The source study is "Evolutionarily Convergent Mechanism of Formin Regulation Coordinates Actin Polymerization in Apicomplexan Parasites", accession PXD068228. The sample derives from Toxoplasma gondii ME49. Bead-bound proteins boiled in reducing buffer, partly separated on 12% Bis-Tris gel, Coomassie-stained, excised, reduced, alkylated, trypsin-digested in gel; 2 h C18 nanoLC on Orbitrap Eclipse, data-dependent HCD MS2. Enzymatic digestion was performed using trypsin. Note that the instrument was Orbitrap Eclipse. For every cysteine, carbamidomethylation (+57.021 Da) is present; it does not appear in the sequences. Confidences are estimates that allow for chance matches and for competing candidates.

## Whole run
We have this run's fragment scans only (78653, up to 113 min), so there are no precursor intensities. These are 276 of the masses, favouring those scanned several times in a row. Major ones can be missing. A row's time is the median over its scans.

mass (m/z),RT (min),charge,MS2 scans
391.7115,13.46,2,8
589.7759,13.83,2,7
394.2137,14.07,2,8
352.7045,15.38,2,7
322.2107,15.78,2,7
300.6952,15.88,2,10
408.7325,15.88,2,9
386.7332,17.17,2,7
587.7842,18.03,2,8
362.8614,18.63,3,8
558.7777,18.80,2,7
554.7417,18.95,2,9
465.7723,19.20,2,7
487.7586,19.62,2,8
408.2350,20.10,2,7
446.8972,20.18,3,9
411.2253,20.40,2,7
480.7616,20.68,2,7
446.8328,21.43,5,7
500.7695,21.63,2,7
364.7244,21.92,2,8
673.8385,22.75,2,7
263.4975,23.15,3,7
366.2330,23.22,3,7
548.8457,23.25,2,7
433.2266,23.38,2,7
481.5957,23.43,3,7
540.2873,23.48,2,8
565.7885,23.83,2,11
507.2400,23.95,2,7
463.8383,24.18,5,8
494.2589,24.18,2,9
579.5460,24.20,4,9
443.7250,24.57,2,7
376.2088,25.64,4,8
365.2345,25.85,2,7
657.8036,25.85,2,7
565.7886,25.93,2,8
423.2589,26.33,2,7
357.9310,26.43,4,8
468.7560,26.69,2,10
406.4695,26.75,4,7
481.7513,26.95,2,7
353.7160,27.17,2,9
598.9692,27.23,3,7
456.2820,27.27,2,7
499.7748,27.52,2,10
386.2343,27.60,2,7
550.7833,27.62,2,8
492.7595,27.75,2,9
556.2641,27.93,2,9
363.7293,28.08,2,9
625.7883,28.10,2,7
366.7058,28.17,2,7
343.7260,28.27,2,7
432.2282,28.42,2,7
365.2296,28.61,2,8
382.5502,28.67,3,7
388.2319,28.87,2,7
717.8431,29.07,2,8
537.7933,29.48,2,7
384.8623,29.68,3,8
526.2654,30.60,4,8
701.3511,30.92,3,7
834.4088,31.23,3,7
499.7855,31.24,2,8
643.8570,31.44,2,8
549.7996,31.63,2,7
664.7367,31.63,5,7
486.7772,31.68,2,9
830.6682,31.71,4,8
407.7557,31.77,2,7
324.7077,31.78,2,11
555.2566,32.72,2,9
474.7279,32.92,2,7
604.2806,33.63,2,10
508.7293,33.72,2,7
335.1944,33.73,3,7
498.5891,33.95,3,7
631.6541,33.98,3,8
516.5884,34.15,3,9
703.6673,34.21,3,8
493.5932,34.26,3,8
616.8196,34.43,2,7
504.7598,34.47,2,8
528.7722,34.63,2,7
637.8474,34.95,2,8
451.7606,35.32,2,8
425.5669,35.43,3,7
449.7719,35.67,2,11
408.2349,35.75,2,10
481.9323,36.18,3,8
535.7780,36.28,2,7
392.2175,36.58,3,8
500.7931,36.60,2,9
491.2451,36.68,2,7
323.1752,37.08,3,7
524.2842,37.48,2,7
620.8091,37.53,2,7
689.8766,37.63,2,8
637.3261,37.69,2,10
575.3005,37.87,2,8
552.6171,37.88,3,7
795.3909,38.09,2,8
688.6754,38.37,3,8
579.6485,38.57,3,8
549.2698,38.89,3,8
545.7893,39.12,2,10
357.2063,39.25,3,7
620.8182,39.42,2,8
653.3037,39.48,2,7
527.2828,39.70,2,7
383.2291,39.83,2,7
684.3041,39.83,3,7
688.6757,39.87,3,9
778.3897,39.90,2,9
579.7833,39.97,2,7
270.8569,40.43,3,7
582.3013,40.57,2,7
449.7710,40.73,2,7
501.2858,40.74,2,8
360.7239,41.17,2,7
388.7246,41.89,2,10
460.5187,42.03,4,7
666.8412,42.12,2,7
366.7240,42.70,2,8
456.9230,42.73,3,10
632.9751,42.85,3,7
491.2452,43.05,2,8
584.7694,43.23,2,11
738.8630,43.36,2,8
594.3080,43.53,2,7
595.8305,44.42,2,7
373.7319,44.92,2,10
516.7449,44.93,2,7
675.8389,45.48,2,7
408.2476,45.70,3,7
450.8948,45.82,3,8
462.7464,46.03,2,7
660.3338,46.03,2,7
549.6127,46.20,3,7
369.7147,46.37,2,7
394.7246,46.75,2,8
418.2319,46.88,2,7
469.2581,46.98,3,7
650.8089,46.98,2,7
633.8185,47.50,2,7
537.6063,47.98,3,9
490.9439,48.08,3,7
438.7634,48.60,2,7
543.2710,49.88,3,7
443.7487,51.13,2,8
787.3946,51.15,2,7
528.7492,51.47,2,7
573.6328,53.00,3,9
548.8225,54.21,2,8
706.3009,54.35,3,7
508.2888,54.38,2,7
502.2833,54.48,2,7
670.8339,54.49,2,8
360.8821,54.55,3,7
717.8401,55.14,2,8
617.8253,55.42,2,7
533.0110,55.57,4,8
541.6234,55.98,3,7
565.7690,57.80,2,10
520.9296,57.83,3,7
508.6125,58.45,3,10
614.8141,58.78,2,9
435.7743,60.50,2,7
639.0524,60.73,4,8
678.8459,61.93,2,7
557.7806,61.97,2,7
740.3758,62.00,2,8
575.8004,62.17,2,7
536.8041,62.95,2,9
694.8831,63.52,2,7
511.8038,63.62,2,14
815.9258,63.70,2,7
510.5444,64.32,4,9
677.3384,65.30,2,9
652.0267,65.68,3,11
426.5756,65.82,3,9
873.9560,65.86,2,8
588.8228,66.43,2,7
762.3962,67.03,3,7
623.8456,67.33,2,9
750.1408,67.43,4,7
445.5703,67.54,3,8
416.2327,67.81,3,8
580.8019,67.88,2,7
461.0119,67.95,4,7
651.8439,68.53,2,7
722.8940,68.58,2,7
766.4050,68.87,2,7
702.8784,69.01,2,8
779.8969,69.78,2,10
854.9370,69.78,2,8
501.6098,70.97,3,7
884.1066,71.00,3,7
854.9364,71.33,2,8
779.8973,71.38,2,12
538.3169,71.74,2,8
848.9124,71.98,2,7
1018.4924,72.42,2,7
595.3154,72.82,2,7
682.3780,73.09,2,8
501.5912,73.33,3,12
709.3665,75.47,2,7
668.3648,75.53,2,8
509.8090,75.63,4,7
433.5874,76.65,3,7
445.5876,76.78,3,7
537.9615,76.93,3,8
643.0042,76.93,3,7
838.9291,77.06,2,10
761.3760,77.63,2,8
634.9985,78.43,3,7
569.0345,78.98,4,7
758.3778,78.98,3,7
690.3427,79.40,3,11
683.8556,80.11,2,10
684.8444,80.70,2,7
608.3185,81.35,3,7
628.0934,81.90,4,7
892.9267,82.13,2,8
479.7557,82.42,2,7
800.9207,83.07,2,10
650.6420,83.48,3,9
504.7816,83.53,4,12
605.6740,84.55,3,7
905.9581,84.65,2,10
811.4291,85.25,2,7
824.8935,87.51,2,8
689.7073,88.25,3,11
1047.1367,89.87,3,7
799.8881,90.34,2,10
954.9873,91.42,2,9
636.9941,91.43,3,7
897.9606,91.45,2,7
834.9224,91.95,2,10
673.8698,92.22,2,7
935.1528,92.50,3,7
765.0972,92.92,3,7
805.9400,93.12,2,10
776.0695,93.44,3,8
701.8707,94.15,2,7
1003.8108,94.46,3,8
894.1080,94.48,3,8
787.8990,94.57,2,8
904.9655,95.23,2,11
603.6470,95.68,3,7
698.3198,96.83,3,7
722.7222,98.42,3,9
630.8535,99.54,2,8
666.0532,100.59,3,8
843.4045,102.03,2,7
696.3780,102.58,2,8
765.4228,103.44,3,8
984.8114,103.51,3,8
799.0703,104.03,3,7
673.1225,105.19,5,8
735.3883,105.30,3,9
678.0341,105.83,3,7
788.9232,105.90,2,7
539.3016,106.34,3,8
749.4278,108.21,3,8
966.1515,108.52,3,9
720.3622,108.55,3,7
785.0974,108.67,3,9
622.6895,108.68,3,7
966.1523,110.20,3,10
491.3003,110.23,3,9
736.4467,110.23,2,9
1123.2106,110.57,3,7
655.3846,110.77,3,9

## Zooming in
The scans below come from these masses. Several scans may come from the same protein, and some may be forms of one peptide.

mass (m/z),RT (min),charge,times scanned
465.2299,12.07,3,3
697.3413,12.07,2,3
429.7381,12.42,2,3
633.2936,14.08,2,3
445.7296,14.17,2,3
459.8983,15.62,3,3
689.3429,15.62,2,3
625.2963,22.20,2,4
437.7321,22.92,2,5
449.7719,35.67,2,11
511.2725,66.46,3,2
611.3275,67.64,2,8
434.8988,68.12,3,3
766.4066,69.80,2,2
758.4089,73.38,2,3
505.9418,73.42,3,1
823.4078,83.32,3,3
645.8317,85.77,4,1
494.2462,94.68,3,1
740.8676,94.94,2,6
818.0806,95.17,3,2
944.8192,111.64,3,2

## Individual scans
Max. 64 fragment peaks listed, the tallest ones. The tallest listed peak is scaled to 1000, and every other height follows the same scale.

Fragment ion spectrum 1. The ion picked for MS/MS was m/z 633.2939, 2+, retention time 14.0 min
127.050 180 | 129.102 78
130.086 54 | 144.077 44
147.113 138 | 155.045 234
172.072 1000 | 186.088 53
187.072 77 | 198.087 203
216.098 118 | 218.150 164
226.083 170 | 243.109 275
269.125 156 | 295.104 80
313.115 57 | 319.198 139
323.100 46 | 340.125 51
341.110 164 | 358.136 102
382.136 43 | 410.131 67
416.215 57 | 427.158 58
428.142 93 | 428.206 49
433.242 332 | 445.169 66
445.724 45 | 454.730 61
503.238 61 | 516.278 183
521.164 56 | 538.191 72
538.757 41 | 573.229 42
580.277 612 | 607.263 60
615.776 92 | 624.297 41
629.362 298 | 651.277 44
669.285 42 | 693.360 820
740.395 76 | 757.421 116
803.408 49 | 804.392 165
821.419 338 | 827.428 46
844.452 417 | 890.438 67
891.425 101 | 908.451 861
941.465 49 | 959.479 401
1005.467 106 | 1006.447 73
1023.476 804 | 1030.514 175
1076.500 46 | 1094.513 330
Candidates:
- GNADSQLM(ox)NTAK	confident, 99%
Source protein: ADP/ATP translocase (TGME49_249900, A0A125YLS6)
Fragment matches:
* 129.10 = y1-H2O+
* 130.09 = y1-NH3+
* 144.08 = a2+
* 147.11 = y1+
* 155.05 = b2-NH3+
* 172.07 = b2+
* 186.09 = internal NA
* 187.07 = internal AD
* 198.09 = internal SQ-H2O
* 216.10 = internal SQ
* 218.15 = y2+
* 226.08 = b3-NH3+
* 243.11 = b3+
* 319.20 = y3+
* 340.13 = b4-H2O+
* 341.11 = b4-NH3+
* 358.14 = b4+
* 416.22 = y4-NH3+
* 427.16 = b5-H2O+
* 428.14 = b5-NH3+
* 433.24 = y4+
* 445.17 = b5+
* 445.72 = y8-H2O++
* 454.73 = y8++
* 503.24 = y9-H2O++
* 516.28 = y5-CH4SO+
* 538.76 = y10-H2O++
* 573.23 = b6+
* 580.28 = y5+
* 629.36 = y6-CH4SO+
* 669.29 = b7-NH3+
* 693.36 = y6+
* 757.42 = y7-CH4SO+
* 803.41 = y7-H2O+
* 804.39 = y7-NH3+
* 821.42 = y7+
* 844.45 = y8-CH4SO+
* 890.44 = y8-H2O+
* 891.43 = y8-NH3+
* 908.45 = y8+
* 959.48 = y9-CH4SO+
* 1005.47 = y9-H2O+
* 1006.45 = y9-NH3+
* 1023.48 = y9+
* 1030.51 = y10-CH4SO+
* 1076.50 = y10-H2O+
* 1094.51 = y10+

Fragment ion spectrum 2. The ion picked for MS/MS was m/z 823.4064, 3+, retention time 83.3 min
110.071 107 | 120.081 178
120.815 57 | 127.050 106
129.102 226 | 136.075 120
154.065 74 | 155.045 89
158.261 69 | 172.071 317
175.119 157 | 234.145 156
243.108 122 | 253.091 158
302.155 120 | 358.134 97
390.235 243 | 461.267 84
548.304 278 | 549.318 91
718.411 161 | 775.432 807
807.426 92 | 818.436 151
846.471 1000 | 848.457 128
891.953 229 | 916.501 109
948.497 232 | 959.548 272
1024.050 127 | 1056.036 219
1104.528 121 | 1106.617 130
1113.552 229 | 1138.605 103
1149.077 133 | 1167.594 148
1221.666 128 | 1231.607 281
Compared with scan 1, this peptide measures about 1202.62 Da heavier. Shared peaks include scan 1's b2+, b3+ and b4+. Moved by the same mass, divided by the ion's charge: that scan's y8++ to 1056.04 (y21++ here).
Candidates:
- GNADSQLM(ox)NTAKDFLAGGISAGVSK	confident, 99%
Source protein: ADP/ATP translocase (TGME49_249900, A0A125YLS6)
Fragment matches:
* 120.08 = imm. F
* 129.10 = y1-H2O+
* 155.05 = b2-NH3+
* 172.07 = b2+
* 234.15 = y2+
* 243.11 = b3+
* 358.13 = b4+
* 390.24 = y4+
* 461.27 = y5+
* 548.30 = y6+
* 718.41 = y8+
* 775.43 = y9+
* 818.44 = y17++
* 846.47 = y10+
* 891.95 = y18++
* 916.50 = y19-CH4SO++
* 948.50 = y19++
* 959.55 = y11+
* 1056.04 = y21++
* 1106.62 = y12+
* 1113.55 = y22++
* 1149.08 = y23++
* 1221.67 = y13+

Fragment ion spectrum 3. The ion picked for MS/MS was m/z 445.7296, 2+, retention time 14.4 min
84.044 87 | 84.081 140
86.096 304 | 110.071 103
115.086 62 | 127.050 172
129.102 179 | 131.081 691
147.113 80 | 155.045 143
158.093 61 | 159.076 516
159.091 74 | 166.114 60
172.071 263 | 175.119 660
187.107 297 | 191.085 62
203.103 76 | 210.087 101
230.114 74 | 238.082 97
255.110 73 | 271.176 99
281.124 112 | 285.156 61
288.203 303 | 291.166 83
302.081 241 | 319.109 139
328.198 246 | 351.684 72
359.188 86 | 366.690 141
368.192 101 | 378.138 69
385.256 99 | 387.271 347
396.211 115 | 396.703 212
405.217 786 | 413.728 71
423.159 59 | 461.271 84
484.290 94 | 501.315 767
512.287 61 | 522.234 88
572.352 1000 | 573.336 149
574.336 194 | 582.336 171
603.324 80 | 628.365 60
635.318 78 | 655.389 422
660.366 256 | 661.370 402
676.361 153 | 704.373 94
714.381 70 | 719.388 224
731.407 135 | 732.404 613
Candidates:
- GNM(ox)ANVIR	confident, 99%
Source protein: ADP/ATP translocase (TGME49_249900, A0A125YLS6)
Fragment matches:
* 86.10 = imm. L/I
* 155.05 = b2-NH3+
* 158.09 = y1-NH3+
* 172.07 = b2+
* 175.12 = y1+
* 255.11 = b3-CH4SO+
* 271.18 = y2-NH3+
* 285.16 = internal ANV
* 288.20 = y2+
* 302.08 = b3-NH3+
* 319.11 = b3+
* 351.68 = y6-NH3++
* 387.27 = y3+
* 413.73 = p-CH4SO++
* 484.29 = y4-NH3+
* 501.32 = y4+
* 572.35 = y5+
* 655.39 = y6-CH4SO+
* 719.39 = y6+

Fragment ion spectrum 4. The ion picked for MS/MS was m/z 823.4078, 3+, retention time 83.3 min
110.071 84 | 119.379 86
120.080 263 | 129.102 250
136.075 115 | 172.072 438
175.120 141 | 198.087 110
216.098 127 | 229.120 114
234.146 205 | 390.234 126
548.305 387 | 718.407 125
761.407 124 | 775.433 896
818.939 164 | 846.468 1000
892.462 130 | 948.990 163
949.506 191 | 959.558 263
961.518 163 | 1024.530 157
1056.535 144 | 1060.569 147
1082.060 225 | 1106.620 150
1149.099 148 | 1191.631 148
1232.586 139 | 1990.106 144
Same precursor as scan 2 and at about the same time. Recurring here: scan 2's y2+, y4+, y6+, y8+, y9+, y10+, y11+ and y12+.
Candidates:
- GNADSQLM(ox)NTAKDFLAGGISAGVSK	fairly confident, 90%
Source protein: ADP/ATP translocase (TGME49_249900, A0A125YLS6)
Fragment matches:
* 120.08 = imm. F
* 129.10 = y1-H2O+
* 172.07 = b2+
* 198.09 = internal SQ-H2O
* 216.10 = internal SQ
* 234.15 = y2+
* 390.23 = y4+
* 548.31 = y6+
* 718.41 = y8+
* 761.41 = y16++
* 775.43 = y9+
* 846.47 = y10+
* 959.56 = y11+
* 1106.62 = y12+

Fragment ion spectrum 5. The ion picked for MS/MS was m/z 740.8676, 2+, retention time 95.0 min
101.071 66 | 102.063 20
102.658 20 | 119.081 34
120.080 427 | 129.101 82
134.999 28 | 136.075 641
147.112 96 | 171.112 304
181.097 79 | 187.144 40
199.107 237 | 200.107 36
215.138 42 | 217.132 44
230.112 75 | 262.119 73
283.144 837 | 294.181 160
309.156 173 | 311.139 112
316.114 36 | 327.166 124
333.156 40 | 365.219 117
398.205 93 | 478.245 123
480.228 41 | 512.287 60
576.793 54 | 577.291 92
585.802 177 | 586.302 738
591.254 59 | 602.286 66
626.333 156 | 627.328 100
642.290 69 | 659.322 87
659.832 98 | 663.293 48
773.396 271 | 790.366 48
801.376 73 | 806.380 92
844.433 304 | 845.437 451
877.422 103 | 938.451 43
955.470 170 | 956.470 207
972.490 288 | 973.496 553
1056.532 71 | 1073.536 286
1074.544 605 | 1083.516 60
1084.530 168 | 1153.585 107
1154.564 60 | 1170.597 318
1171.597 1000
Candidates:
- YFPTQAFNFAFK	confident, 99%
Source protein: ADP/ATP translocase (TGME49_249900, A0A125YLS6)
Fragment matches:
* 101.07 = imm. Q
* 120.08 = imm. F
* 129.10 = y1-H2O+
* 136.08 = imm. Y
* 147.11 = y1+
* 171.11 = internal PT-CO
* 181.10 = internal PT-H2O
* 199.11 = internal PT
* 230.11 = internal TQ
* 262.12 = internal FN
* 283.14 = a2+
* 294.18 = y2+
* 309.16 = internal PTQ-H2O
* 311.14 = b2+
* 327.17 = internal PTQ
* 333.16 = internal AFN
* 365.22 = y3+
* 398.21 = internal PTQA
* 478.25 = y8-NH3++
* 512.29 = y4+
* 576.79 = y10-H2O++
* 577.29 = y10-NH3++
* 585.80 = y10++
* 626.33 = y5+
* 773.40 = y6+
* 844.43 = y7+
* 955.47 = y8-NH3+
* 972.49 = y8+
* 1073.54 = y9+
* 1170.60 = y10+

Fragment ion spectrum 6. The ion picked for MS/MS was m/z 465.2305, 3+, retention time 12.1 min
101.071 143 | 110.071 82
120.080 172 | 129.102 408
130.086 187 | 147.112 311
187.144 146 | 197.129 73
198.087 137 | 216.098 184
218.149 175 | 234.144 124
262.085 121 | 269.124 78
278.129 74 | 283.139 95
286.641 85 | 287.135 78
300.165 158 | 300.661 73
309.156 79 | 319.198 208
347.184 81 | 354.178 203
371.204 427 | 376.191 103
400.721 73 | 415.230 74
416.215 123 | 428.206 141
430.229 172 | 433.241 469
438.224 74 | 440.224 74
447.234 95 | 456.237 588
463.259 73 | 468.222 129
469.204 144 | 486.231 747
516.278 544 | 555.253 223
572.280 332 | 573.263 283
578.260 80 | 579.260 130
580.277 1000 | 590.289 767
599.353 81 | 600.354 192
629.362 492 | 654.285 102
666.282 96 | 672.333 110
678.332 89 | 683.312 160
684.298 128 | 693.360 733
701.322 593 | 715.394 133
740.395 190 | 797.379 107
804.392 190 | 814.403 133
Against scan 1, this peptide measures about 128.10 Da heavier. Recurring here: scan 1's y1+, y2+, y3+, y4+, y5+ and y6+. Shifted by that mass: scan 1's b2+ to 300.17 (b3+ here), b3+ to 371.20 (b4+ here), b4+ to 486.23 (b5+ here), b5+ to 573.26 (b6+ here), b6+ to 701.32 (b7+ here).
Candidates:
- KGNADSQLM(ox)NTAK	confident, 99%
Source protein: ADP/ATP translocase (TGME49_249900, A0A125YLS6)
Fragment matches:
* 101.07 = imm. Q
* 129.10 = y1-H2O+
* 130.09 = y1-NH3+
* 147.11 = y1+
* 198.09 = internal SQ-H2O
* 216.10 = internal SQ
* 218.15 = y2+
* 262.09 = internal M(ox)N
* 278.13 = b6-H2O++
* 283.14 = b3-NH3+
* 287.14 = b6++
* 300.17 = b3+
* 319.20 = y3+
* 347.18 = y6++
* 354.18 = b4-NH3+
* 371.20 = b4+
* 415.23 = y4-H2O+
* 416.22 = y4-NH3+
* 433.24 = y4+
* 468.22 = b5-H2O+
* 469.20 = b5-NH3+
* 486.23 = b5+
* 516.28 = y5-CH4SO+
* 555.25 = b6-H2O+
* 573.26 = b6+
* 580.28 = y5+
* 629.36 = y6-CH4SO+
* 683.31 = b7-H2O+
* 684.30 = b7-NH3+
* 693.36 = y6+
* 701.32 = b7+
* 797.38 = b8-NH3+
* 804.39 = y7-NH3+
* 814.40 = b8+

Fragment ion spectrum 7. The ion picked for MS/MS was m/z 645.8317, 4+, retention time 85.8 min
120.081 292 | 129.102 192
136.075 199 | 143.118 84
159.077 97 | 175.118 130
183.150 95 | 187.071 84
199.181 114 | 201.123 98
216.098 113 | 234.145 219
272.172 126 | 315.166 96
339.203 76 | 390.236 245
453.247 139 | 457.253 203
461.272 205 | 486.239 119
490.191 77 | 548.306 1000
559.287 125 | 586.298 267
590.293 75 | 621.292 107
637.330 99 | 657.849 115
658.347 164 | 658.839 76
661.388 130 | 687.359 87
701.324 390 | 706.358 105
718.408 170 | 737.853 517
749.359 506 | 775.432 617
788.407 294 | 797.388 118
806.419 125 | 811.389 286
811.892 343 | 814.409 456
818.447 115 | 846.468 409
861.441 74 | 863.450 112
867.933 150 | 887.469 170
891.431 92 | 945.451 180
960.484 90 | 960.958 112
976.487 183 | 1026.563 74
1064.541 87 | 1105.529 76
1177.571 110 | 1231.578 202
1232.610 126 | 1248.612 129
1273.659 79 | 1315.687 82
Compared with scan 4, this peptide measures about 112.10 Da heavier. The peaks in common include scan 4's y2+, y4+, y6+, y8+, y9+ and y10+.
Candidates:
- KGNADSQLMNTAKDFLAGGISAGVSK	confident, 99%
Source protein: ADP/ATP translocase (TGME49_249900, A0A125YLS6)
Fragment matches:
* 120.08 = imm. F
* 129.10 = y1-H2O+
* 159.08 = internal SA
* 187.07 = internal AD
* 201.12 = internal IS
* 216.10 = internal SQ
* 234.15 = y2+
* 272.17 = a3+
* 315.17 = internal AKD
* 390.24 = y4+
* 461.27 = y5+
* 486.24 = b5+
* 548.31 = y6+
* 661.39 = y7+
* 701.32 = b7+
* 718.41 = y8+
* 737.85 = b14++
* 775.43 = y9+
* 797.39 = b8-NH3+
* 811.39 = b15++
* 811.89 = b15++ M+1
* 814.41 = b8+
* 818.45 = y17++
* 846.47 = y10+
* 867.93 = b16++
* 945.45 = b9+
* 960.48 = b19++
* 1231.58 = b12+

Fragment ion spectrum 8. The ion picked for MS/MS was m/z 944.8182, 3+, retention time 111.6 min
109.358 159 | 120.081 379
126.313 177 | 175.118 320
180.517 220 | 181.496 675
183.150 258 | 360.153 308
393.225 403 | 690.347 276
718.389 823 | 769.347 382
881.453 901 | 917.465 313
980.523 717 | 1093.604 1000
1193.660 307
Candidates:
- FFCTNVASGGLAGASSLVIVYPLDFAR	fairly confident, 90%
Source protein: ADP/ATP translocase (TGME49_249900, A0A125YLS6)
Fragment matches:
* 120.08 = imm. F
* 175.12 = y1+
* 393.23 = y3+
* 718.39 = y6+
* 881.45 = y7+
* 980.52 = y8+
* 1093.60 = y9+

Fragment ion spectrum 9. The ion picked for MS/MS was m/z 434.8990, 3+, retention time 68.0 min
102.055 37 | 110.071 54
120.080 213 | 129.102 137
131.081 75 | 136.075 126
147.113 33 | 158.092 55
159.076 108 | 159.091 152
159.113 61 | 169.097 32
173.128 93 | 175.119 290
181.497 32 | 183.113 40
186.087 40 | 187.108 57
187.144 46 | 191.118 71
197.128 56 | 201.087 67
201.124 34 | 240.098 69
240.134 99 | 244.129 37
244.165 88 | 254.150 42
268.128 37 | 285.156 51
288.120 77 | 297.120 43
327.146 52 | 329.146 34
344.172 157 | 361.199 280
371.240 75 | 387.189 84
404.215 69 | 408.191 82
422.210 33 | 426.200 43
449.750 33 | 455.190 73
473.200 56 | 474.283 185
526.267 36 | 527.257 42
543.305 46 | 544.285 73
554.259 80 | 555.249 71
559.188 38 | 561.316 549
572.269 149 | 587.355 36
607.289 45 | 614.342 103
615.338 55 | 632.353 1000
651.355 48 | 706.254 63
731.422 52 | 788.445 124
Candidates:
- VSAEQGVASLWR	confident, 99%
Source protein: ADP/ATP translocase (TGME49_249900, A0A125YLS6)
Fragment matches:
* 102.06 = imm. E
* 131.08 = internal SA-CO
* 158.09 = y1-NH3+
* 159.08 = internal SA
* 159.09 = imm. W
* 159.11 = a2+
* 169.10 = b2-H2O+
* 173.13 = internal SL-CO
* 175.12 = y1+
* 183.11 = internal SL-H2O
* 186.09 = internal QG
* 187.11 = b2+
* 201.09 = internal AE
* 201.12 = internal SL
* 240.13 = b3-H2O+
* 285.16 = internal QGV
* 288.12 = internal SAE
* 329.15 = internal AEQ
* 344.17 = y2-NH3+
* 361.20 = y2+
* 387.19 = b4+
* 449.75 = y8-H2O++
* 474.28 = y3+
* 543.31 = y4-H2O+
* 544.29 = y4-NH3+
* 554.26 = b6-H2O+
* 561.32 = y4+
* 572.27 = b6+
* 614.34 = y5-H2O+
* 632.35 = y5+
* 731.42 = y6+
* 788.45 = y7+

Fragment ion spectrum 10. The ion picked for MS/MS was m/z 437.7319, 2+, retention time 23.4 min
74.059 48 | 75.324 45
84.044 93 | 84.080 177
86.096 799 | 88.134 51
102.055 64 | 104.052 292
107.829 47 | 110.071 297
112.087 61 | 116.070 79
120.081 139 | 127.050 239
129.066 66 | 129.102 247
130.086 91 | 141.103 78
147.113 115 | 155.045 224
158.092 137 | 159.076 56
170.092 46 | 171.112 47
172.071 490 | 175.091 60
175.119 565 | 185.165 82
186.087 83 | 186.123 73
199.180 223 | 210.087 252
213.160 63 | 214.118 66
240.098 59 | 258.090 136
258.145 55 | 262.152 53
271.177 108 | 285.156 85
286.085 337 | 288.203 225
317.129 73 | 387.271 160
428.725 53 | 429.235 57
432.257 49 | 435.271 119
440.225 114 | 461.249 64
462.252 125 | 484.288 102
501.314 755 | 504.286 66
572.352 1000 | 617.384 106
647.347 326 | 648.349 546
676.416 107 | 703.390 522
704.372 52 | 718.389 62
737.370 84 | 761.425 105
Compared with scan 3, the neutral mass is about 16.00 Da lighter. The peaks in common include scan 3's b2+, y1+, y2+, y3+, y4+ and y5+. Shifted by that mass: that scan's y6+ to 703.39.
Candidates:
- GNMANVIR	confident, 99%
Source protein: ADP/ATP translocase (TGME49_249900, A0A125YLS6)
Fragment matches:
* 86.10 = imm. L/I
* 104.05 = imm. M
* 112.09 = imm. R-NH3
* 155.05 = b2-NH3+
* 158.09 = y1-NH3+
* 172.07 = b2+
* 175.12 = y1+
* 185.17 = internal VI-CO
* 186.09 = internal AN
* 186.12 = internal NV-CO
* 213.16 = internal VI
* 214.12 = internal NV
* 271.18 = y2-NH3+
* 285.16 = internal ANV
* 286.09 = b3-NH3+
* 288.20 = y2+
* 317.13 = internal NMA
* 387.27 = y3+
* 428.73 = p-H2O++
* 484.29 = y4-NH3+
* 501.31 = y4+
* 572.35 = y5+
* 703.39 = y6+

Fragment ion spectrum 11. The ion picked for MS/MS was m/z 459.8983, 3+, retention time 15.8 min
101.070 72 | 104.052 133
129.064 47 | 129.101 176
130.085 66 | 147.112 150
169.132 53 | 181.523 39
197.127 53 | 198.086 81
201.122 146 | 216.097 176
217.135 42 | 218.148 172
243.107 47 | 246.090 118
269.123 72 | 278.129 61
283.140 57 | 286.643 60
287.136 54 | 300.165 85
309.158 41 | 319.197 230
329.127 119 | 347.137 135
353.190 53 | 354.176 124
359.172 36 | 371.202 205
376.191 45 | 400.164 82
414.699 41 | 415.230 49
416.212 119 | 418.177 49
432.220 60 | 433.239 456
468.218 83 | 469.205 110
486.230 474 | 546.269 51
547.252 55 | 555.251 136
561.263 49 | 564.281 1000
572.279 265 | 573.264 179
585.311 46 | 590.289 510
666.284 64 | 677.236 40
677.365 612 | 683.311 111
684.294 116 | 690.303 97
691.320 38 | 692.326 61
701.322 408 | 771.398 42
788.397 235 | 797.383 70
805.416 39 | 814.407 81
Relative to scan 6, the neutral mass is about 16.00 Da lighter. Recurring here: scan 6's b6+, b6++, b7+, b8+, y1+, y2+, y3+ and y4+. Moved by the same mass: scan 6's y5+ to 564.28, y6+ to 677.37.
Candidates:
- KGNADSQLMNTAK	confident, 99%
Source protein: ADP/ATP translocase (TGME49_249900, A0A125YLS6)
Fragment matches:
* 101.07 = imm. Q
* 104.05 = imm. M
* 129.10 = y1-H2O+
* 130.09 = y1-NH3+
* 147.11 = y1+
* 198.09 = internal SQ-H2O
* 201.12 = y2-NH3+
* 216.10 = internal SQ
* 218.15 = y2+
* 243.11 = internal GNA
* 246.09 = internal MN
* 278.13 = b6-H2O++
* 283.14 = b3-NH3+
* 287.14 = b6++
* 300.17 = b3+
* 319.20 = y3+
* 329.13 = internal MNT-H2O
* 347.14 = internal MNT
* 353.19 = b4-H2O+
* 354.18 = b4-NH3+
* 359.17 = internal LMN
* 371.20 = b4+
* 415.23 = y4-H2O+
* 416.21 = y4-NH3+
* 418.18 = internal MNTA
* 433.24 = y4+
* 468.22 = b5-H2O+
* 469.21 = b5-NH3+
* 486.23 = b5+
* 546.27 = y5-H2O+
* 547.25 = y5-NH3+
* 555.25 = b6-H2O+
* 564.28 = y5+
* 573.26 = b6+
* 677.37 = y6+
* 683.31 = b7-H2O+
* 684.29 = b7-NH3+
* 701.32 = b7+
* 788.40 = y7-NH3+
* 797.38 = b8-NH3+
* 805.42 = y7+
* 814.41 = b8+

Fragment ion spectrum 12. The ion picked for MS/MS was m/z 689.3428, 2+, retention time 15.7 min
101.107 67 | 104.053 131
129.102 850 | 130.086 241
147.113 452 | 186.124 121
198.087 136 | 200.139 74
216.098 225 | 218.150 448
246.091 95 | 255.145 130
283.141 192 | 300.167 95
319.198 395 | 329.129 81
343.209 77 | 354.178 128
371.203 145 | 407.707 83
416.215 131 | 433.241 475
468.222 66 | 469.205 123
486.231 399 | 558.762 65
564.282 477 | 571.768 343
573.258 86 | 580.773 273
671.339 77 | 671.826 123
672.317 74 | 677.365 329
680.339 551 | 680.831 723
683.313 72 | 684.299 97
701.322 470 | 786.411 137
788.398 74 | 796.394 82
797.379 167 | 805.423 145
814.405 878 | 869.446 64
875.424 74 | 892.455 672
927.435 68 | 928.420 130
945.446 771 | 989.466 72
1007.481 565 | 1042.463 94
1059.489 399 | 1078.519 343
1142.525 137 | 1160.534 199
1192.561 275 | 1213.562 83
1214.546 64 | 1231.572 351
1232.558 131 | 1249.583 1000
Same neutral mass as scan 11, in a different charge state and at about the same time. Shared peaks include that scan's b8+, y1+, y2+, y3+, y4+, y5+, y6+ and y7+.
Candidates:
- KGNADSQLMNTAK	confident, 99%
Source protein: ADP/ATP translocase (TGME49_249900, A0A125YLS6)
Fragment matches:
* 101.11 = a1+
* 104.05 = imm. M
* 129.10 = y1-H2O+
* 130.09 = y1-NH3+
* 147.11 = y1+
* 186.12 = b2+
* 198.09 = internal SQ-H2O
* 200.14 = y2-H2O+
* 216.10 = internal SQ
* 218.15 = y2+
* 246.09 = internal MN
* 283.14 = b3-NH3+
* 300.17 = b3+
* 319.20 = y3+
* 343.21 = a4+
* 354.18 = b4-NH3+
* 371.20 = b4+
* 407.71 = b8++
* 416.22 = y4-NH3+
* 433.24 = y4+
* 468.22 = b5-H2O+
* 469.21 = b5-NH3+
* 486.23 = b5+
* 564.28 = y5+
* 571.77 = b11-H2O++
* 573.26 = b6+
* 580.77 = b11++
* 677.37 = y6+
* 680.34 = p-H2O++
* 680.83 = p-NH3++
* 683.31 = b7-H2O+
* 684.30 = b7-NH3+
* 701.32 = b7+
* 786.41 = a8+
* 788.40 = y7-NH3+
* 796.39 = b8-H2O+
* 797.38 = b8-NH3+
* 805.42 = y7+
* 814.41 = b8+
* 875.42 = y8-NH3+
* 892.46 = y8+
* 927.44 = b9-H2O+
* 928.42 = b9-NH3+
* 945.45 = b9+
* 989.47 = y9-H2O+
* 1007.48 = y9+
* 1042.46 = b10-NH3+
* 1059.49 = b10+
* 1078.52 = y10+
* 1142.53 = b11-H2O+
* 1160.53 = b11+
* 1192.56 = y11+
* 1213.56 = b12-H2O+
* 1214.55 = b12-NH3+
* 1231.57 = b12+
* 1232.56 = y12-NH3+
* 1249.58 = y12+

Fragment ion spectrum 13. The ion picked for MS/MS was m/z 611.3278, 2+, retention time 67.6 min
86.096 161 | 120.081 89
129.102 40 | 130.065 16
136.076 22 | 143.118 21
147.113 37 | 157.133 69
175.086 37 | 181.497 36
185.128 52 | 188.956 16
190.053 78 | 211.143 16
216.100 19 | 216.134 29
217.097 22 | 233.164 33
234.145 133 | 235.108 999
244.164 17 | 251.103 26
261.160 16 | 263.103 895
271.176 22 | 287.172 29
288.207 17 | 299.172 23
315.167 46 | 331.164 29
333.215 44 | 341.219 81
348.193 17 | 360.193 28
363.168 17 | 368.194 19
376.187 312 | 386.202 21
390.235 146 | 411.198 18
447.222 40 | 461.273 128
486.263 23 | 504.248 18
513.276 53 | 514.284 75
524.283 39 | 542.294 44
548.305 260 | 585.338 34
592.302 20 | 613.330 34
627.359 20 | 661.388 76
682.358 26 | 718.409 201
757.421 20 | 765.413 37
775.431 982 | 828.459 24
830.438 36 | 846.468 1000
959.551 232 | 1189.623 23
Compared with scan 7, the neutral mass is about 1358.66 Da lighter. Shared peaks include that scan's y2+, y4+, y5+, y6+, y7+, y8+, y9+ and y10+.
Candidates:
- DFLAGGISAGVSK	confident, 99%
Source protein: ADP/ATP translocase (TGME49_249900, A0A125YLS6)
Fragment matches:
* 86.10 = imm. L/I
* 120.08 = imm. F
* 129.10 = y1-H2O+
* 147.11 = y1+
* 157.13 = internal LA-CO
* 185.13 = internal LA
* 216.10 = internal SAG
* 216.13 = y2-H2O+
* 233.16 = internal FL-CO
* 234.15 = y2+
* 235.11 = a2+
* 261.16 = internal FL
* 263.10 = b2+
* 299.17 = internal LAGG
* 315.17 = internal GGIS
* 333.22 = y3+
* 348.19 = a3+
* 376.19 = b3+
* 390.24 = y4+
* 447.22 = b4+
* 461.27 = y5+
* 504.25 = b5+
* 548.31 = y6+
* 661.39 = y7+
* 718.41 = y8+
* 757.42 = y9-H2O+
* 775.43 = y9+
* 828.46 = y10-H2O+
* 846.47 = y10+
* 959.55 = y11+

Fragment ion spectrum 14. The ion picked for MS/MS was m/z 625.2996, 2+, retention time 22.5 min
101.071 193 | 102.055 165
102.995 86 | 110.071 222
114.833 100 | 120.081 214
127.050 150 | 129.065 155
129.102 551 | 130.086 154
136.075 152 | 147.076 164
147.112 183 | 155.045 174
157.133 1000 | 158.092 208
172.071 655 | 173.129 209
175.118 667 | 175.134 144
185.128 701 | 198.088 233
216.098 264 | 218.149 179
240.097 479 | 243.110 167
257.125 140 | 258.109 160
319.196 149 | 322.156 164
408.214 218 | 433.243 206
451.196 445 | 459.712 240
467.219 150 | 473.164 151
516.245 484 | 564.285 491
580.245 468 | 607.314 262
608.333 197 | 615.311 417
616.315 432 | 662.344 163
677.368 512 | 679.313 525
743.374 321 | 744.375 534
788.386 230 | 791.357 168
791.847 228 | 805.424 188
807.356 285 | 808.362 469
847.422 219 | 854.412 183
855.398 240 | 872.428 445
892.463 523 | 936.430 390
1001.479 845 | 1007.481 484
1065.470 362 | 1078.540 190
Relative to scan 1, the neutral mass is about 15.99 Da lighter. The peaks in common include that scan's b2+, b3+, y1+, y2+, y3+ and y4+. Moved by the same mass: scan 1's y5+ to 564.29, y6+ to 677.37, y7+ to 805.42, y8+ to 892.46, y9+ to 1007.48.
Candidates:
- GNADSQLMNTAK	fairly confident, 90%
Source protein: ADP/ATP translocase (TGME49_249900, A0A125YLS6)
Fragment matches:
* 101.07 = imm. Q
* 129.10 = y1-H2O+
* 130.09 = y1-NH3+
* 147.11 = y1+
* 155.05 = b2-NH3+
* 172.07 = b2+
* 218.15 = y2+
* 243.11 = b3+
* 319.20 = y3+
* 433.24 = y4+
* 564.29 = y5+
* 677.37 = y6+
* 788.39 = y7-NH3+
* 805.42 = y7+
* 892.46 = y8+
* 1007.48 = y9+
* 1078.54 = y10+

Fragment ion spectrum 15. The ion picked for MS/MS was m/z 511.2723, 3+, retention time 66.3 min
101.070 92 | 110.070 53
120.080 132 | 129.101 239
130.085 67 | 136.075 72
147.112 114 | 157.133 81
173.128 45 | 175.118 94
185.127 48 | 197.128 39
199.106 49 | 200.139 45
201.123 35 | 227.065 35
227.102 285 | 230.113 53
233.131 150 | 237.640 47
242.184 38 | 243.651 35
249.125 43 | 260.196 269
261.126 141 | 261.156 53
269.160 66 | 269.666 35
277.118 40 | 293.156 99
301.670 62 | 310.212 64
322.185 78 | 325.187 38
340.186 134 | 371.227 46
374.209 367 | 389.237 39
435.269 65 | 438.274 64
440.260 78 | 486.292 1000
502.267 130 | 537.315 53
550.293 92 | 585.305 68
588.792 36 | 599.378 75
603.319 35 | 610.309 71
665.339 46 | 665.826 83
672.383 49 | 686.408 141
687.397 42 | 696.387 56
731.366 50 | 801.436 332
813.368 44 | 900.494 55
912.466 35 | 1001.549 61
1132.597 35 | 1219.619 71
Candidates:
- M(ox)LIQTQDSIPEIK	confident, 99%
Source protein: ADP/ATP translocase (TGME49_249900, A0A125YLS6)
Fragment matches:
* 101.07 = imm. Q
* 129.10 = y1-H2O+
* 130.09 = y1-NH3+
* 147.11 = y1+
* 173.13 = internal SI-CO
* 197.13 = b2-CH4SO+
* 199.11 = internal PE-CO
* 201.12 = internal SI
* 227.10 = internal PE
* 230.11 = internal QT
* 233.13 = a2+
* 242.18 = y2-H2O+
* 243.65 = y4++
* 260.20 = y2+
* 261.13 = b2+
* 310.21 = b3-CH4SO+
* 340.19 = internal IPE
* 371.23 = y3-H2O+
* 374.21 = b3+
* 389.24 = y3+
* 486.29 = y4+
* 502.27 = b4+
* 585.31 = b5-H2O+
* 599.38 = y5+
* 603.32 = b5+
* 686.41 = y6+
* 731.37 = b6+
* 801.44 = y7+
* 912.47 = y8-NH3+

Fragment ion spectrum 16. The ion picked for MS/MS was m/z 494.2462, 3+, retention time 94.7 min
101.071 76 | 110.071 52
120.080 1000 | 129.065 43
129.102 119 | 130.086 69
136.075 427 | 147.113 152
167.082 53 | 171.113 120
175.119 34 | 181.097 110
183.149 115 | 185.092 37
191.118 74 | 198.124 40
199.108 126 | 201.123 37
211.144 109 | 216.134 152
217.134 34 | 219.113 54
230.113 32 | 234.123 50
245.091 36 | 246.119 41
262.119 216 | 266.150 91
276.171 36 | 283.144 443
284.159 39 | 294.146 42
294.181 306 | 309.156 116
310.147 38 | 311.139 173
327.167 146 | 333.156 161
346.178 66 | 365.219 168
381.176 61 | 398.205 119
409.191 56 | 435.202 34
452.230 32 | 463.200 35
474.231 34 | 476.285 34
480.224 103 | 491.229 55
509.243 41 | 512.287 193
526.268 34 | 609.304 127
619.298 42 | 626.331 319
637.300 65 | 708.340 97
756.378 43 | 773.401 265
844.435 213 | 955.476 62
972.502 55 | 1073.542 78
The same neutral mass as scan 5, at another charge and at about the same time. The peaks in common include that scan's y2+, y3+, y4+, y5+, y6+, y7+, y8+ and y9+.
Candidates:
- YFPTQAFNFAFK	confident, 99%
Source protein: ADP/ATP translocase (TGME49_249900, A0A125YLS6)
Fragment matches:
* 101.07 = imm. Q
* 120.08 = imm. F
* 129.10 = y1-H2O+
* 130.09 = y1-NH3+
* 136.08 = imm. Y
* 147.11 = y1+
* 171.11 = internal PT-CO
* 181.10 = internal PT-H2O
* 191.12 = internal AF-CO
* 199.11 = internal PT
* 219.11 = internal AF
* 230.11 = internal TQ
* 234.12 = internal FN-CO
* 262.12 = internal FN
* 276.17 = y2-H2O+
* 283.14 = a2+
* 294.18 = y2+
* 309.16 = internal PTQ-H2O
* 311.14 = b2+
* 327.17 = internal PTQ
* 333.16 = internal AFN
* 346.18 = internal FPT
* 365.22 = y3+
* 398.21 = internal PTQA
* 409.19 = internal FNF
* 480.22 = internal AFNF
* 491.23 = b4-H2O+
* 509.24 = b4+
* 512.29 = y4+
* 609.30 = y5-NH3+
* 626.33 = y5+
* 637.30 = b5+
* 708.34 = b6+
* 756.38 = y6-NH3+
* 773.40 = y6+
* 844.44 = y7+
* 955.48 = y8-NH3+
* 972.50 = y8+
* 1073.54 = y9+

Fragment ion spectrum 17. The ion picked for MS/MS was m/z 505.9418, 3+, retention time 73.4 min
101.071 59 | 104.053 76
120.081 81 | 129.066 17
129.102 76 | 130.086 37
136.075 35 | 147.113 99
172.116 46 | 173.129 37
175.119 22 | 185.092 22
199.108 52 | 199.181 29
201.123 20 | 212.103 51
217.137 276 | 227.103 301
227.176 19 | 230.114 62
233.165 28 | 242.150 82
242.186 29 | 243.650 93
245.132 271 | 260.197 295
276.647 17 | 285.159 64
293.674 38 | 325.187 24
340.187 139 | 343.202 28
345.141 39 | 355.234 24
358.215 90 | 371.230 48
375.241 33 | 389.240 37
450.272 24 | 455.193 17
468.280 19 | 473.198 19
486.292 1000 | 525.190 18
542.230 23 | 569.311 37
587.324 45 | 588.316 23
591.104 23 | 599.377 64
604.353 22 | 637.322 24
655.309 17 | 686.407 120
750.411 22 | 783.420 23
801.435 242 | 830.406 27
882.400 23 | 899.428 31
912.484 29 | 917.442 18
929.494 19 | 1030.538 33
Relative to scan 15, this peptide measures about 15.99 Da lighter. Shared peaks include scan 15's y1+, y2+, y3+, y4+, y4++, y5+, y6+ and y7+. Shifted by that mass: scan 15's b2+ to 245.13, b3+ to 358.22, b5+ to 587.32.
Candidates:
- MLIQTQDSIPEIK	confident, 99%
Source protein: ADP/ATP translocase (TGME49_249900, A0A125YLS6)
Fragment matches:
* 101.07 = imm. Q
* 104.05 = imm. M
* 129.10 = y1-H2O+
* 130.09 = y1-NH3+
* 147.11 = y1+
* 173.13 = internal SI-CO
* 199.11 = internal PE-CO
* 199.18 = internal LI-CO
* 201.12 = internal SI
* 212.10 = internal QT-H2O
* 217.14 = a2+
* 227.10 = internal PE
* 227.18 = internal LI
* 230.11 = internal QT
* 242.15 = internal IQ
* 242.19 = y2-H2O+
* 243.65 = y4++
* 245.13 = b2+
* 260.20 = y2+
* 340.19 = internal IPE
* 345.14 = internal TQD
* 355.23 = internal LIQ
* 358.22 = b3+
* 371.23 = y3-H2O+
* 389.24 = y3+
* 468.28 = y4-H2O+
* 473.20 = internal QTQD
* 486.29 = y4+
* 569.31 = b5-H2O+
* 587.32 = b5+
* 599.38 = y5+
* 686.41 = y6+
* 783.42 = y7-H2O+
* 801.44 = y7+
* 830.41 = b7+
* 899.43 = b8-H2O+
* 917.44 = b8+
* 929.49 = y8+

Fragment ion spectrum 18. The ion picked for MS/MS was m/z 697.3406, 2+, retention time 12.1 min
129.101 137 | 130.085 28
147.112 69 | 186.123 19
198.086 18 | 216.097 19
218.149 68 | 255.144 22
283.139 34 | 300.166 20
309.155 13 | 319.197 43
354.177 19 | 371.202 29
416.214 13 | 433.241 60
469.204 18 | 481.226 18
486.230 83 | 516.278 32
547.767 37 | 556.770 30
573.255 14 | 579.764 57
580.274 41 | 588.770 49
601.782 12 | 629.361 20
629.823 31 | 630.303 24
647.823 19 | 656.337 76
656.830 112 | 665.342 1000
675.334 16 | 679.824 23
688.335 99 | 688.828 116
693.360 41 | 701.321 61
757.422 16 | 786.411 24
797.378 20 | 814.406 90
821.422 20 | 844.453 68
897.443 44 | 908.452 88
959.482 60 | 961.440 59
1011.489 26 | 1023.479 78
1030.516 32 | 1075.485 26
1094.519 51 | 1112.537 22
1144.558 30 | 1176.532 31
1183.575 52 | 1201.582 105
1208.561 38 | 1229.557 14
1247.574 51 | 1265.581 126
The same neutral mass as scan 6, at another charge and at about the same time. Recurring here: that scan's b7+, b8+, y1+, y2+, y3+, y4+, y5+ and y6+.
Candidates:
- KGNADSQLM(ox)NTAK	confident, 99%
Source protein: ADP/ATP translocase (TGME49_249900, A0A125YLS6)
Fragment matches:
* 129.10 = y1-H2O+
* 130.09 = y1-NH3+
* 147.11 = y1+
* 186.12 = b2+
* 198.09 = internal SQ-H2O
* 216.10 = internal SQ
* 218.15 = y2+
* 283.14 = b3-NH3+
* 300.17 = b3+
* 319.20 = y3+
* 354.18 = b4-NH3+
* 371.20 = b4+
* 416.21 = y4-NH3+
* 433.24 = y4+
* 469.20 = b5-NH3+
* 481.23 = b9++
* 486.23 = b5+
* 516.28 = y5-CH4SO+
* 547.77 = y10++
* 573.26 = b6+
* 579.76 = b11-H2O++
* 580.27 = y5+
* 588.77 = b11++
* 629.36 = y6-CH4SO+
* 665.34 = p-CH4SO++
* 688.34 = p-H2O++
* 688.83 = p-NH3++
* 693.36 = y6+
* 701.32 = b7+
* 757.42 = y7-CH4SO+
* 786.41 = a8+
* 797.38 = b8-NH3+
* 814.41 = b8+
* 821.42 = y7+
* 844.45 = y8-CH4SO+
* 897.44 = b9-CH4SO+
* 908.45 = y8+
* 959.48 = y9-CH4SO+
* 961.44 = b9+
* 1011.49 = b10-CH4SO+
* 1023.48 = y9+
* 1030.52 = y10-CH4SO+
* 1075.49 = b10+
* 1094.52 = y10+
* 1112.54 = b11-CH4SO+
* 1144.56 = y11-CH4SO+
* 1176.53 = b11+
* 1183.58 = b12-CH4SO+
* 1201.58 = y12-CH4SO+
* 1208.56 = y11+
* 1229.56 = b12-H2O+
* 1247.57 = b12+
* 1265.58 = y12+

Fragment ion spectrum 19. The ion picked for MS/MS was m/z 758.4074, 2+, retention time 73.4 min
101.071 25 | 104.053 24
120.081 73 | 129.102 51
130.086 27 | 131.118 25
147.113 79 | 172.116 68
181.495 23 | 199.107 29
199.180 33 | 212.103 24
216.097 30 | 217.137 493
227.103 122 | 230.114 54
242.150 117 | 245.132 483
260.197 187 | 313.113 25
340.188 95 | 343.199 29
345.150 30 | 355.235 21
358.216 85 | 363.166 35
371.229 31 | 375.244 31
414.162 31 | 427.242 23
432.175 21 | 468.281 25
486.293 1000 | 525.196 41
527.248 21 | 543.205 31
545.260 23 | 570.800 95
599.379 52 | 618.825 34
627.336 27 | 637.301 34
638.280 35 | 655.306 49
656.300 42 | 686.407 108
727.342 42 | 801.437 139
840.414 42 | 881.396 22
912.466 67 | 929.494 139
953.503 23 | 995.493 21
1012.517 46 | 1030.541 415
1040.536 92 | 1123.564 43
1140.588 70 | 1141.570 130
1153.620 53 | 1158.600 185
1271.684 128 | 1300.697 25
The same neutral mass as scan 17, in a different charge state and at about the same time. Shared peaks include scan 17's b3+, y1+, y2+, y4+, y5+, y6+, y7+ and y8+.
Candidates:
- MLIQTQDSIPEIK	confident, 99%
Source protein: ADP/ATP translocase (TGME49_249900, A0A125YLS6)
Fragment matches:
* 101.07 = imm. Q
* 104.05 = imm. M
* 129.10 = y1-H2O+
* 130.09 = y1-NH3+
* 147.11 = y1+
* 199.11 = internal PE-CO
* 212.10 = internal QT-H2O
* 217.14 = a2+
* 227.10 = internal PE
* 230.11 = internal QT
* 242.15 = internal IQ
* 245.13 = b2+
* 260.20 = y2+
* 340.19 = internal IPE
* 343.20 = internal IQT
* 355.24 = internal LIQ
* 358.22 = b3+
* 371.23 = y3-H2O+
* 432.18 = internal TQDS
* 468.28 = y4-H2O+
* 486.29 = y4+
* 570.80 = y10-H2O++
* 599.38 = y5+
* 627.34 = y11-H2O++
* 686.41 = y6+
* 801.44 = y7+
* 912.47 = y8-NH3+
* 929.49 = y8+
* 1012.52 = b9-H2O+
* 1140.59 = y10-H2O+
* 1141.57 = y10-NH3+
* 1158.60 = y10+
* 1271.68 = y11+

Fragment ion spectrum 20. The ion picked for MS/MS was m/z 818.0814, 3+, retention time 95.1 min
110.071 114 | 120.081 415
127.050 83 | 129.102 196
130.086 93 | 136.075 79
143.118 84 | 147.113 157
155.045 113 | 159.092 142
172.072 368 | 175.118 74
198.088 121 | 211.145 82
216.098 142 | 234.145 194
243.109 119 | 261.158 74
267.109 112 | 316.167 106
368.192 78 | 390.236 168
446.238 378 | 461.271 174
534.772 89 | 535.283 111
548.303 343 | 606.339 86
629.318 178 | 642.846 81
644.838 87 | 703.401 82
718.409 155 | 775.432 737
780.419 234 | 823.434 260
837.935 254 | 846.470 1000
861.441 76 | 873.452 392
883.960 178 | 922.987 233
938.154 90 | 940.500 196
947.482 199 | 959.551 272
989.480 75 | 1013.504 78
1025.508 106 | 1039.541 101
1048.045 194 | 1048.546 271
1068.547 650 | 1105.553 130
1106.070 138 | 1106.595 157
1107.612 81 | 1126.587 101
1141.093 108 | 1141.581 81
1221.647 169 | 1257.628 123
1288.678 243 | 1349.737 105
Against scan 2, the neutral mass is about 15.97 Da lighter. Recurring here: that scan's y4+, y5+, y6+, y8+, y9+, y10+, y11+ and y13+. Shifted by that mass, divided by the ion's charge: scan 2's y18++ to 883.96, y19++ to 940.50, y21++ to 1048.05, y22++ to 1105.55.
Candidates:
- GNADSQLMNTAKDFLAGGISAGVSK	fairly confident, 90%
Source protein: ADP/ATP translocase (TGME49_249900, A0A125YLS6)
Fragment matches:
* 120.08 = imm. F
* 129.10 = y1-H2O+
* 130.09 = y1-NH3+
* 147.11 = y1+
* 155.05 = b2-NH3+
* 172.07 = b2+
* 198.09 = internal SQ-H2O
* 216.10 = internal SQ
* 234.15 = y2+
* 243.11 = b3+
* 261.16 = internal FL
* 390.24 = y4+
* 461.27 = y5+
* 548.30 = y6+
* 718.41 = y8+
* 775.43 = y9+
* 846.47 = y10+
* 883.96 = y18++
* 940.50 = y19++
* 959.55 = y11+
* 1039.54 = y21-NH3++
* 1048.05 = y21++
* 1048.55 = y21++ M+1
* 1105.55 = y22++
* 1221.65 = y13+
* 1349.74 = y14+

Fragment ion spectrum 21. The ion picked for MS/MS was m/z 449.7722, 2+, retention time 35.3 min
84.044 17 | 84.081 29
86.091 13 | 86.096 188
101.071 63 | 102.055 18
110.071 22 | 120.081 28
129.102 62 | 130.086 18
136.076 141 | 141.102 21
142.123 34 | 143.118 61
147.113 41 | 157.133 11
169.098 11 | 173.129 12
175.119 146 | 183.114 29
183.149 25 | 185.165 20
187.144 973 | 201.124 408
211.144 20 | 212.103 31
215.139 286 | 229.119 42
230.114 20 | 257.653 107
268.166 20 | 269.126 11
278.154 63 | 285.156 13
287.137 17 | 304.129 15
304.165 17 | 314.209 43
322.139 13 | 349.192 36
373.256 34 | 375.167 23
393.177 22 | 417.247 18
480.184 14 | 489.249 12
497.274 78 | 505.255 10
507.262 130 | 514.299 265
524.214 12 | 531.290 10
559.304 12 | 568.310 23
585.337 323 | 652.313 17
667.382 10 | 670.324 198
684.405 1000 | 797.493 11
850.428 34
Candidates:
- TIVAPIER	confident, 99%
Source protein: ADP/ATP translocase (TGME49_249900, A0A125YLS6)
Fragment matches:
* 84.04 = imm. E-H2O
* 86.10 = imm. L/I
* 102.06 = imm. E
* 141.10 = internal AP-CO
* 169.10 = internal AP
* 175.12 = y1+
* 183.15 = internal PI-CO
* 187.14 = a2+
* 211.14 = internal PI
* 215.14 = b2+
* 257.65 = y4++
* 268.17 = internal VAP
* 287.14 = y2-NH3+
* 304.17 = y2+
* 314.21 = b3+
* 417.25 = y3+
* 497.27 = y4-NH3+
* 514.30 = y4+
* 568.31 = y5-NH3+
* 585.34 = y5+
* 667.38 = y6-NH3+
* 684.41 = y6+
* 797.49 = y7+

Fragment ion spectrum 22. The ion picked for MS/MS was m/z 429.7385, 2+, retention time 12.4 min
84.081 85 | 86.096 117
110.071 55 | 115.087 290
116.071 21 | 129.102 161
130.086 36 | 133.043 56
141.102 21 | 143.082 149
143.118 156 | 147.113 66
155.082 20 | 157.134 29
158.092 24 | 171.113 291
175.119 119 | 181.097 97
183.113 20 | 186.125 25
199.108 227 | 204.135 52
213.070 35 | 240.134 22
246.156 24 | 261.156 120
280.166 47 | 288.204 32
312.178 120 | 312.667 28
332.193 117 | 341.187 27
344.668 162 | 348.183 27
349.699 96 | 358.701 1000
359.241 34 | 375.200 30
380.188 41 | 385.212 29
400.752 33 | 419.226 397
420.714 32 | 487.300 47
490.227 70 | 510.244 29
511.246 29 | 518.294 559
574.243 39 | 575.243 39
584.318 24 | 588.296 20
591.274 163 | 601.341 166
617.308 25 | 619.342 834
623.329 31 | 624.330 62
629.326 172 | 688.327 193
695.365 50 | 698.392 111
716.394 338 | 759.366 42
Candidates:
- AAPTVSAGGK	confident, 99%
Source protein: ADP/ATP translocase (TGME49_249900, A0A125YLS6)
Fragment matches:
* 84.08 = imm. K-NH3
* 115.09 = a2+
* 129.10 = y1-H2O+
* 130.09 = y1-NH3+
* 143.08 = b2+
* 147.11 = y1+
* 171.11 = internal PT-CO
* 181.10 = internal PT-H2O
* 186.13 = y2-H2O+
* 199.11 = internal PT
* 204.14 = y2+
* 240.13 = b3+
* 261.16 = y3+
* 332.19 = y4+
* 341.19 = b4+
* 349.70 = y8-H2O++
* 358.70 = y8++
* 385.21 = y9-H2O++
* 419.23 = y5+
* 518.29 = y6+
* 619.34 = y7+
* 716.39 = y8+

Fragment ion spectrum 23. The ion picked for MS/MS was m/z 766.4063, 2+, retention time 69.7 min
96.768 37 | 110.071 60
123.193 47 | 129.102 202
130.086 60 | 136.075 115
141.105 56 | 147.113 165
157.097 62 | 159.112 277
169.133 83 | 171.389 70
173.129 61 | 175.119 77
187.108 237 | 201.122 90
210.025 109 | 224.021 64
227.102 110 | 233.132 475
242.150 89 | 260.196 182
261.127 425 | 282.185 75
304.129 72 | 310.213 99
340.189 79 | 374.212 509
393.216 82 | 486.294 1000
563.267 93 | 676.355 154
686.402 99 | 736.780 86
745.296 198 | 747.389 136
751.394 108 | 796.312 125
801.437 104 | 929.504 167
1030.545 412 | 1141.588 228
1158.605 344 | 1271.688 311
The same neutral mass as scan 15, in a different charge state, but 3 min later. Shared peaks include that scan's b2+, b3+, y1+, y2+, y4+ and y7+.
Candidates:
- M(ox)LIQTQDSIPEIK	confident, 99%
Source protein: ADP/ATP translocase (TGME49_249900, A0A125YLS6)
Fragment matches:
* 129.10 = y1-H2O+
* 130.09 = y1-NH3+
* 147.11 = y1+
* 227.10 = internal PE
* 233.13 = a2+
* 242.15 = internal IQ
* 260.20 = y2+
* 261.13 = b2+
* 310.21 = b3-CH4SO+
* 340.19 = internal IPE
* 374.21 = b3+
* 486.29 = y4+
* 801.44 = y7+
* 929.50 = y8+
* 1030.55 = y9+
* 1158.61 = y10+
* 1271.69 = y11+

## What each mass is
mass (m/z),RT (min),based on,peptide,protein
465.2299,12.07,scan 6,KGNADSQLM(ox)NTAK,ADP/ATP translocase (A0A125YLS6)
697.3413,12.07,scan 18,KGNADSQLM(ox)NTAK,ADP/ATP translocase (A0A125YLS6)
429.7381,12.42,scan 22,AAPTVSAGGK,ADP/ATP translocase (A0A125YLS6)
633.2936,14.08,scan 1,GNADSQLM(ox)NTAK,ADP/ATP translocase (A0A125YLS6)
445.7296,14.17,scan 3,GNM(ox)ANVIR,ADP/ATP translocase (A0A125YLS6)
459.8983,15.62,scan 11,KGNADSQLMNTAK,ADP/ATP translocase (A0A125YLS6)
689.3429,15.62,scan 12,KGNADSQLMNTAK,ADP/ATP translocase (A0A125YLS6)
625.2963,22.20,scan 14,GNADSQLMNTAK,ADP/ATP translocase (A0A125YLS6)
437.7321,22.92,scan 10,GNMANVIR,ADP/ATP translocase (A0A125YLS6)
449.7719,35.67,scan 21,TIVAPIER,ADP/ATP translocase (A0A125YLS6)
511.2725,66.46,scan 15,M(ox)LIQTQDSIPEIK,ADP/ATP translocase (A0A125YLS6)
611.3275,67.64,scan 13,DFLAGGISAGVSK,ADP/ATP translocase (A0A125YLS6)
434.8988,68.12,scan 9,VSAEQGVASLWR,ADP/ATP translocase (A0A125YLS6)
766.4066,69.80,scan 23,M(ox)LIQTQDSIPEIK,ADP/ATP translocase (A0A125YLS6)
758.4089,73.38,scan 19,MLIQTQDSIPEIK,ADP/ATP translocase (A0A125YLS6)
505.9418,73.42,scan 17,MLIQTQDSIPEIK,ADP/ATP translocase (A0A125YLS6)
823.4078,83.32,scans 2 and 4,GNADSQLM(ox)NTAKDFLAGGISAGVSK,ADP/ATP translocase (A0A125YLS6)
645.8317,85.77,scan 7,KGNADSQLMNTAKDFLAGGISAGVSK,ADP/ATP translocase (A0A125YLS6)
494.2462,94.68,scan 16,YFPTQAFNFAFK,ADP/ATP translocase (A0A125YLS6)
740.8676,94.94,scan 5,YFPTQAFNFAFK,ADP/ATP translocase (A0A125YLS6)
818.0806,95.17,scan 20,GNADSQLMNTAKDFLAGGISAGVSK,ADP/ATP translocase (A0A125YLS6)
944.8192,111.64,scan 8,FFCTNVASGGLAGASSLVIVYPLDFAR,ADP/ATP translocase (A0A125YLS6)

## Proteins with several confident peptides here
- Scans 1, 2, 3, 4, 5, 6, 7, 8, 9, 10, 11, 12, 13, 14, 15, 16, 17, 18, 19, 20, 21, 22 and 23: 12 peptides of ADP/ATP translocase (TGME49_249900, A0A125YLS6). These scans cover residues 2-11, 14-47, 50-62, 79-110 and 129-155 of its 318 residues.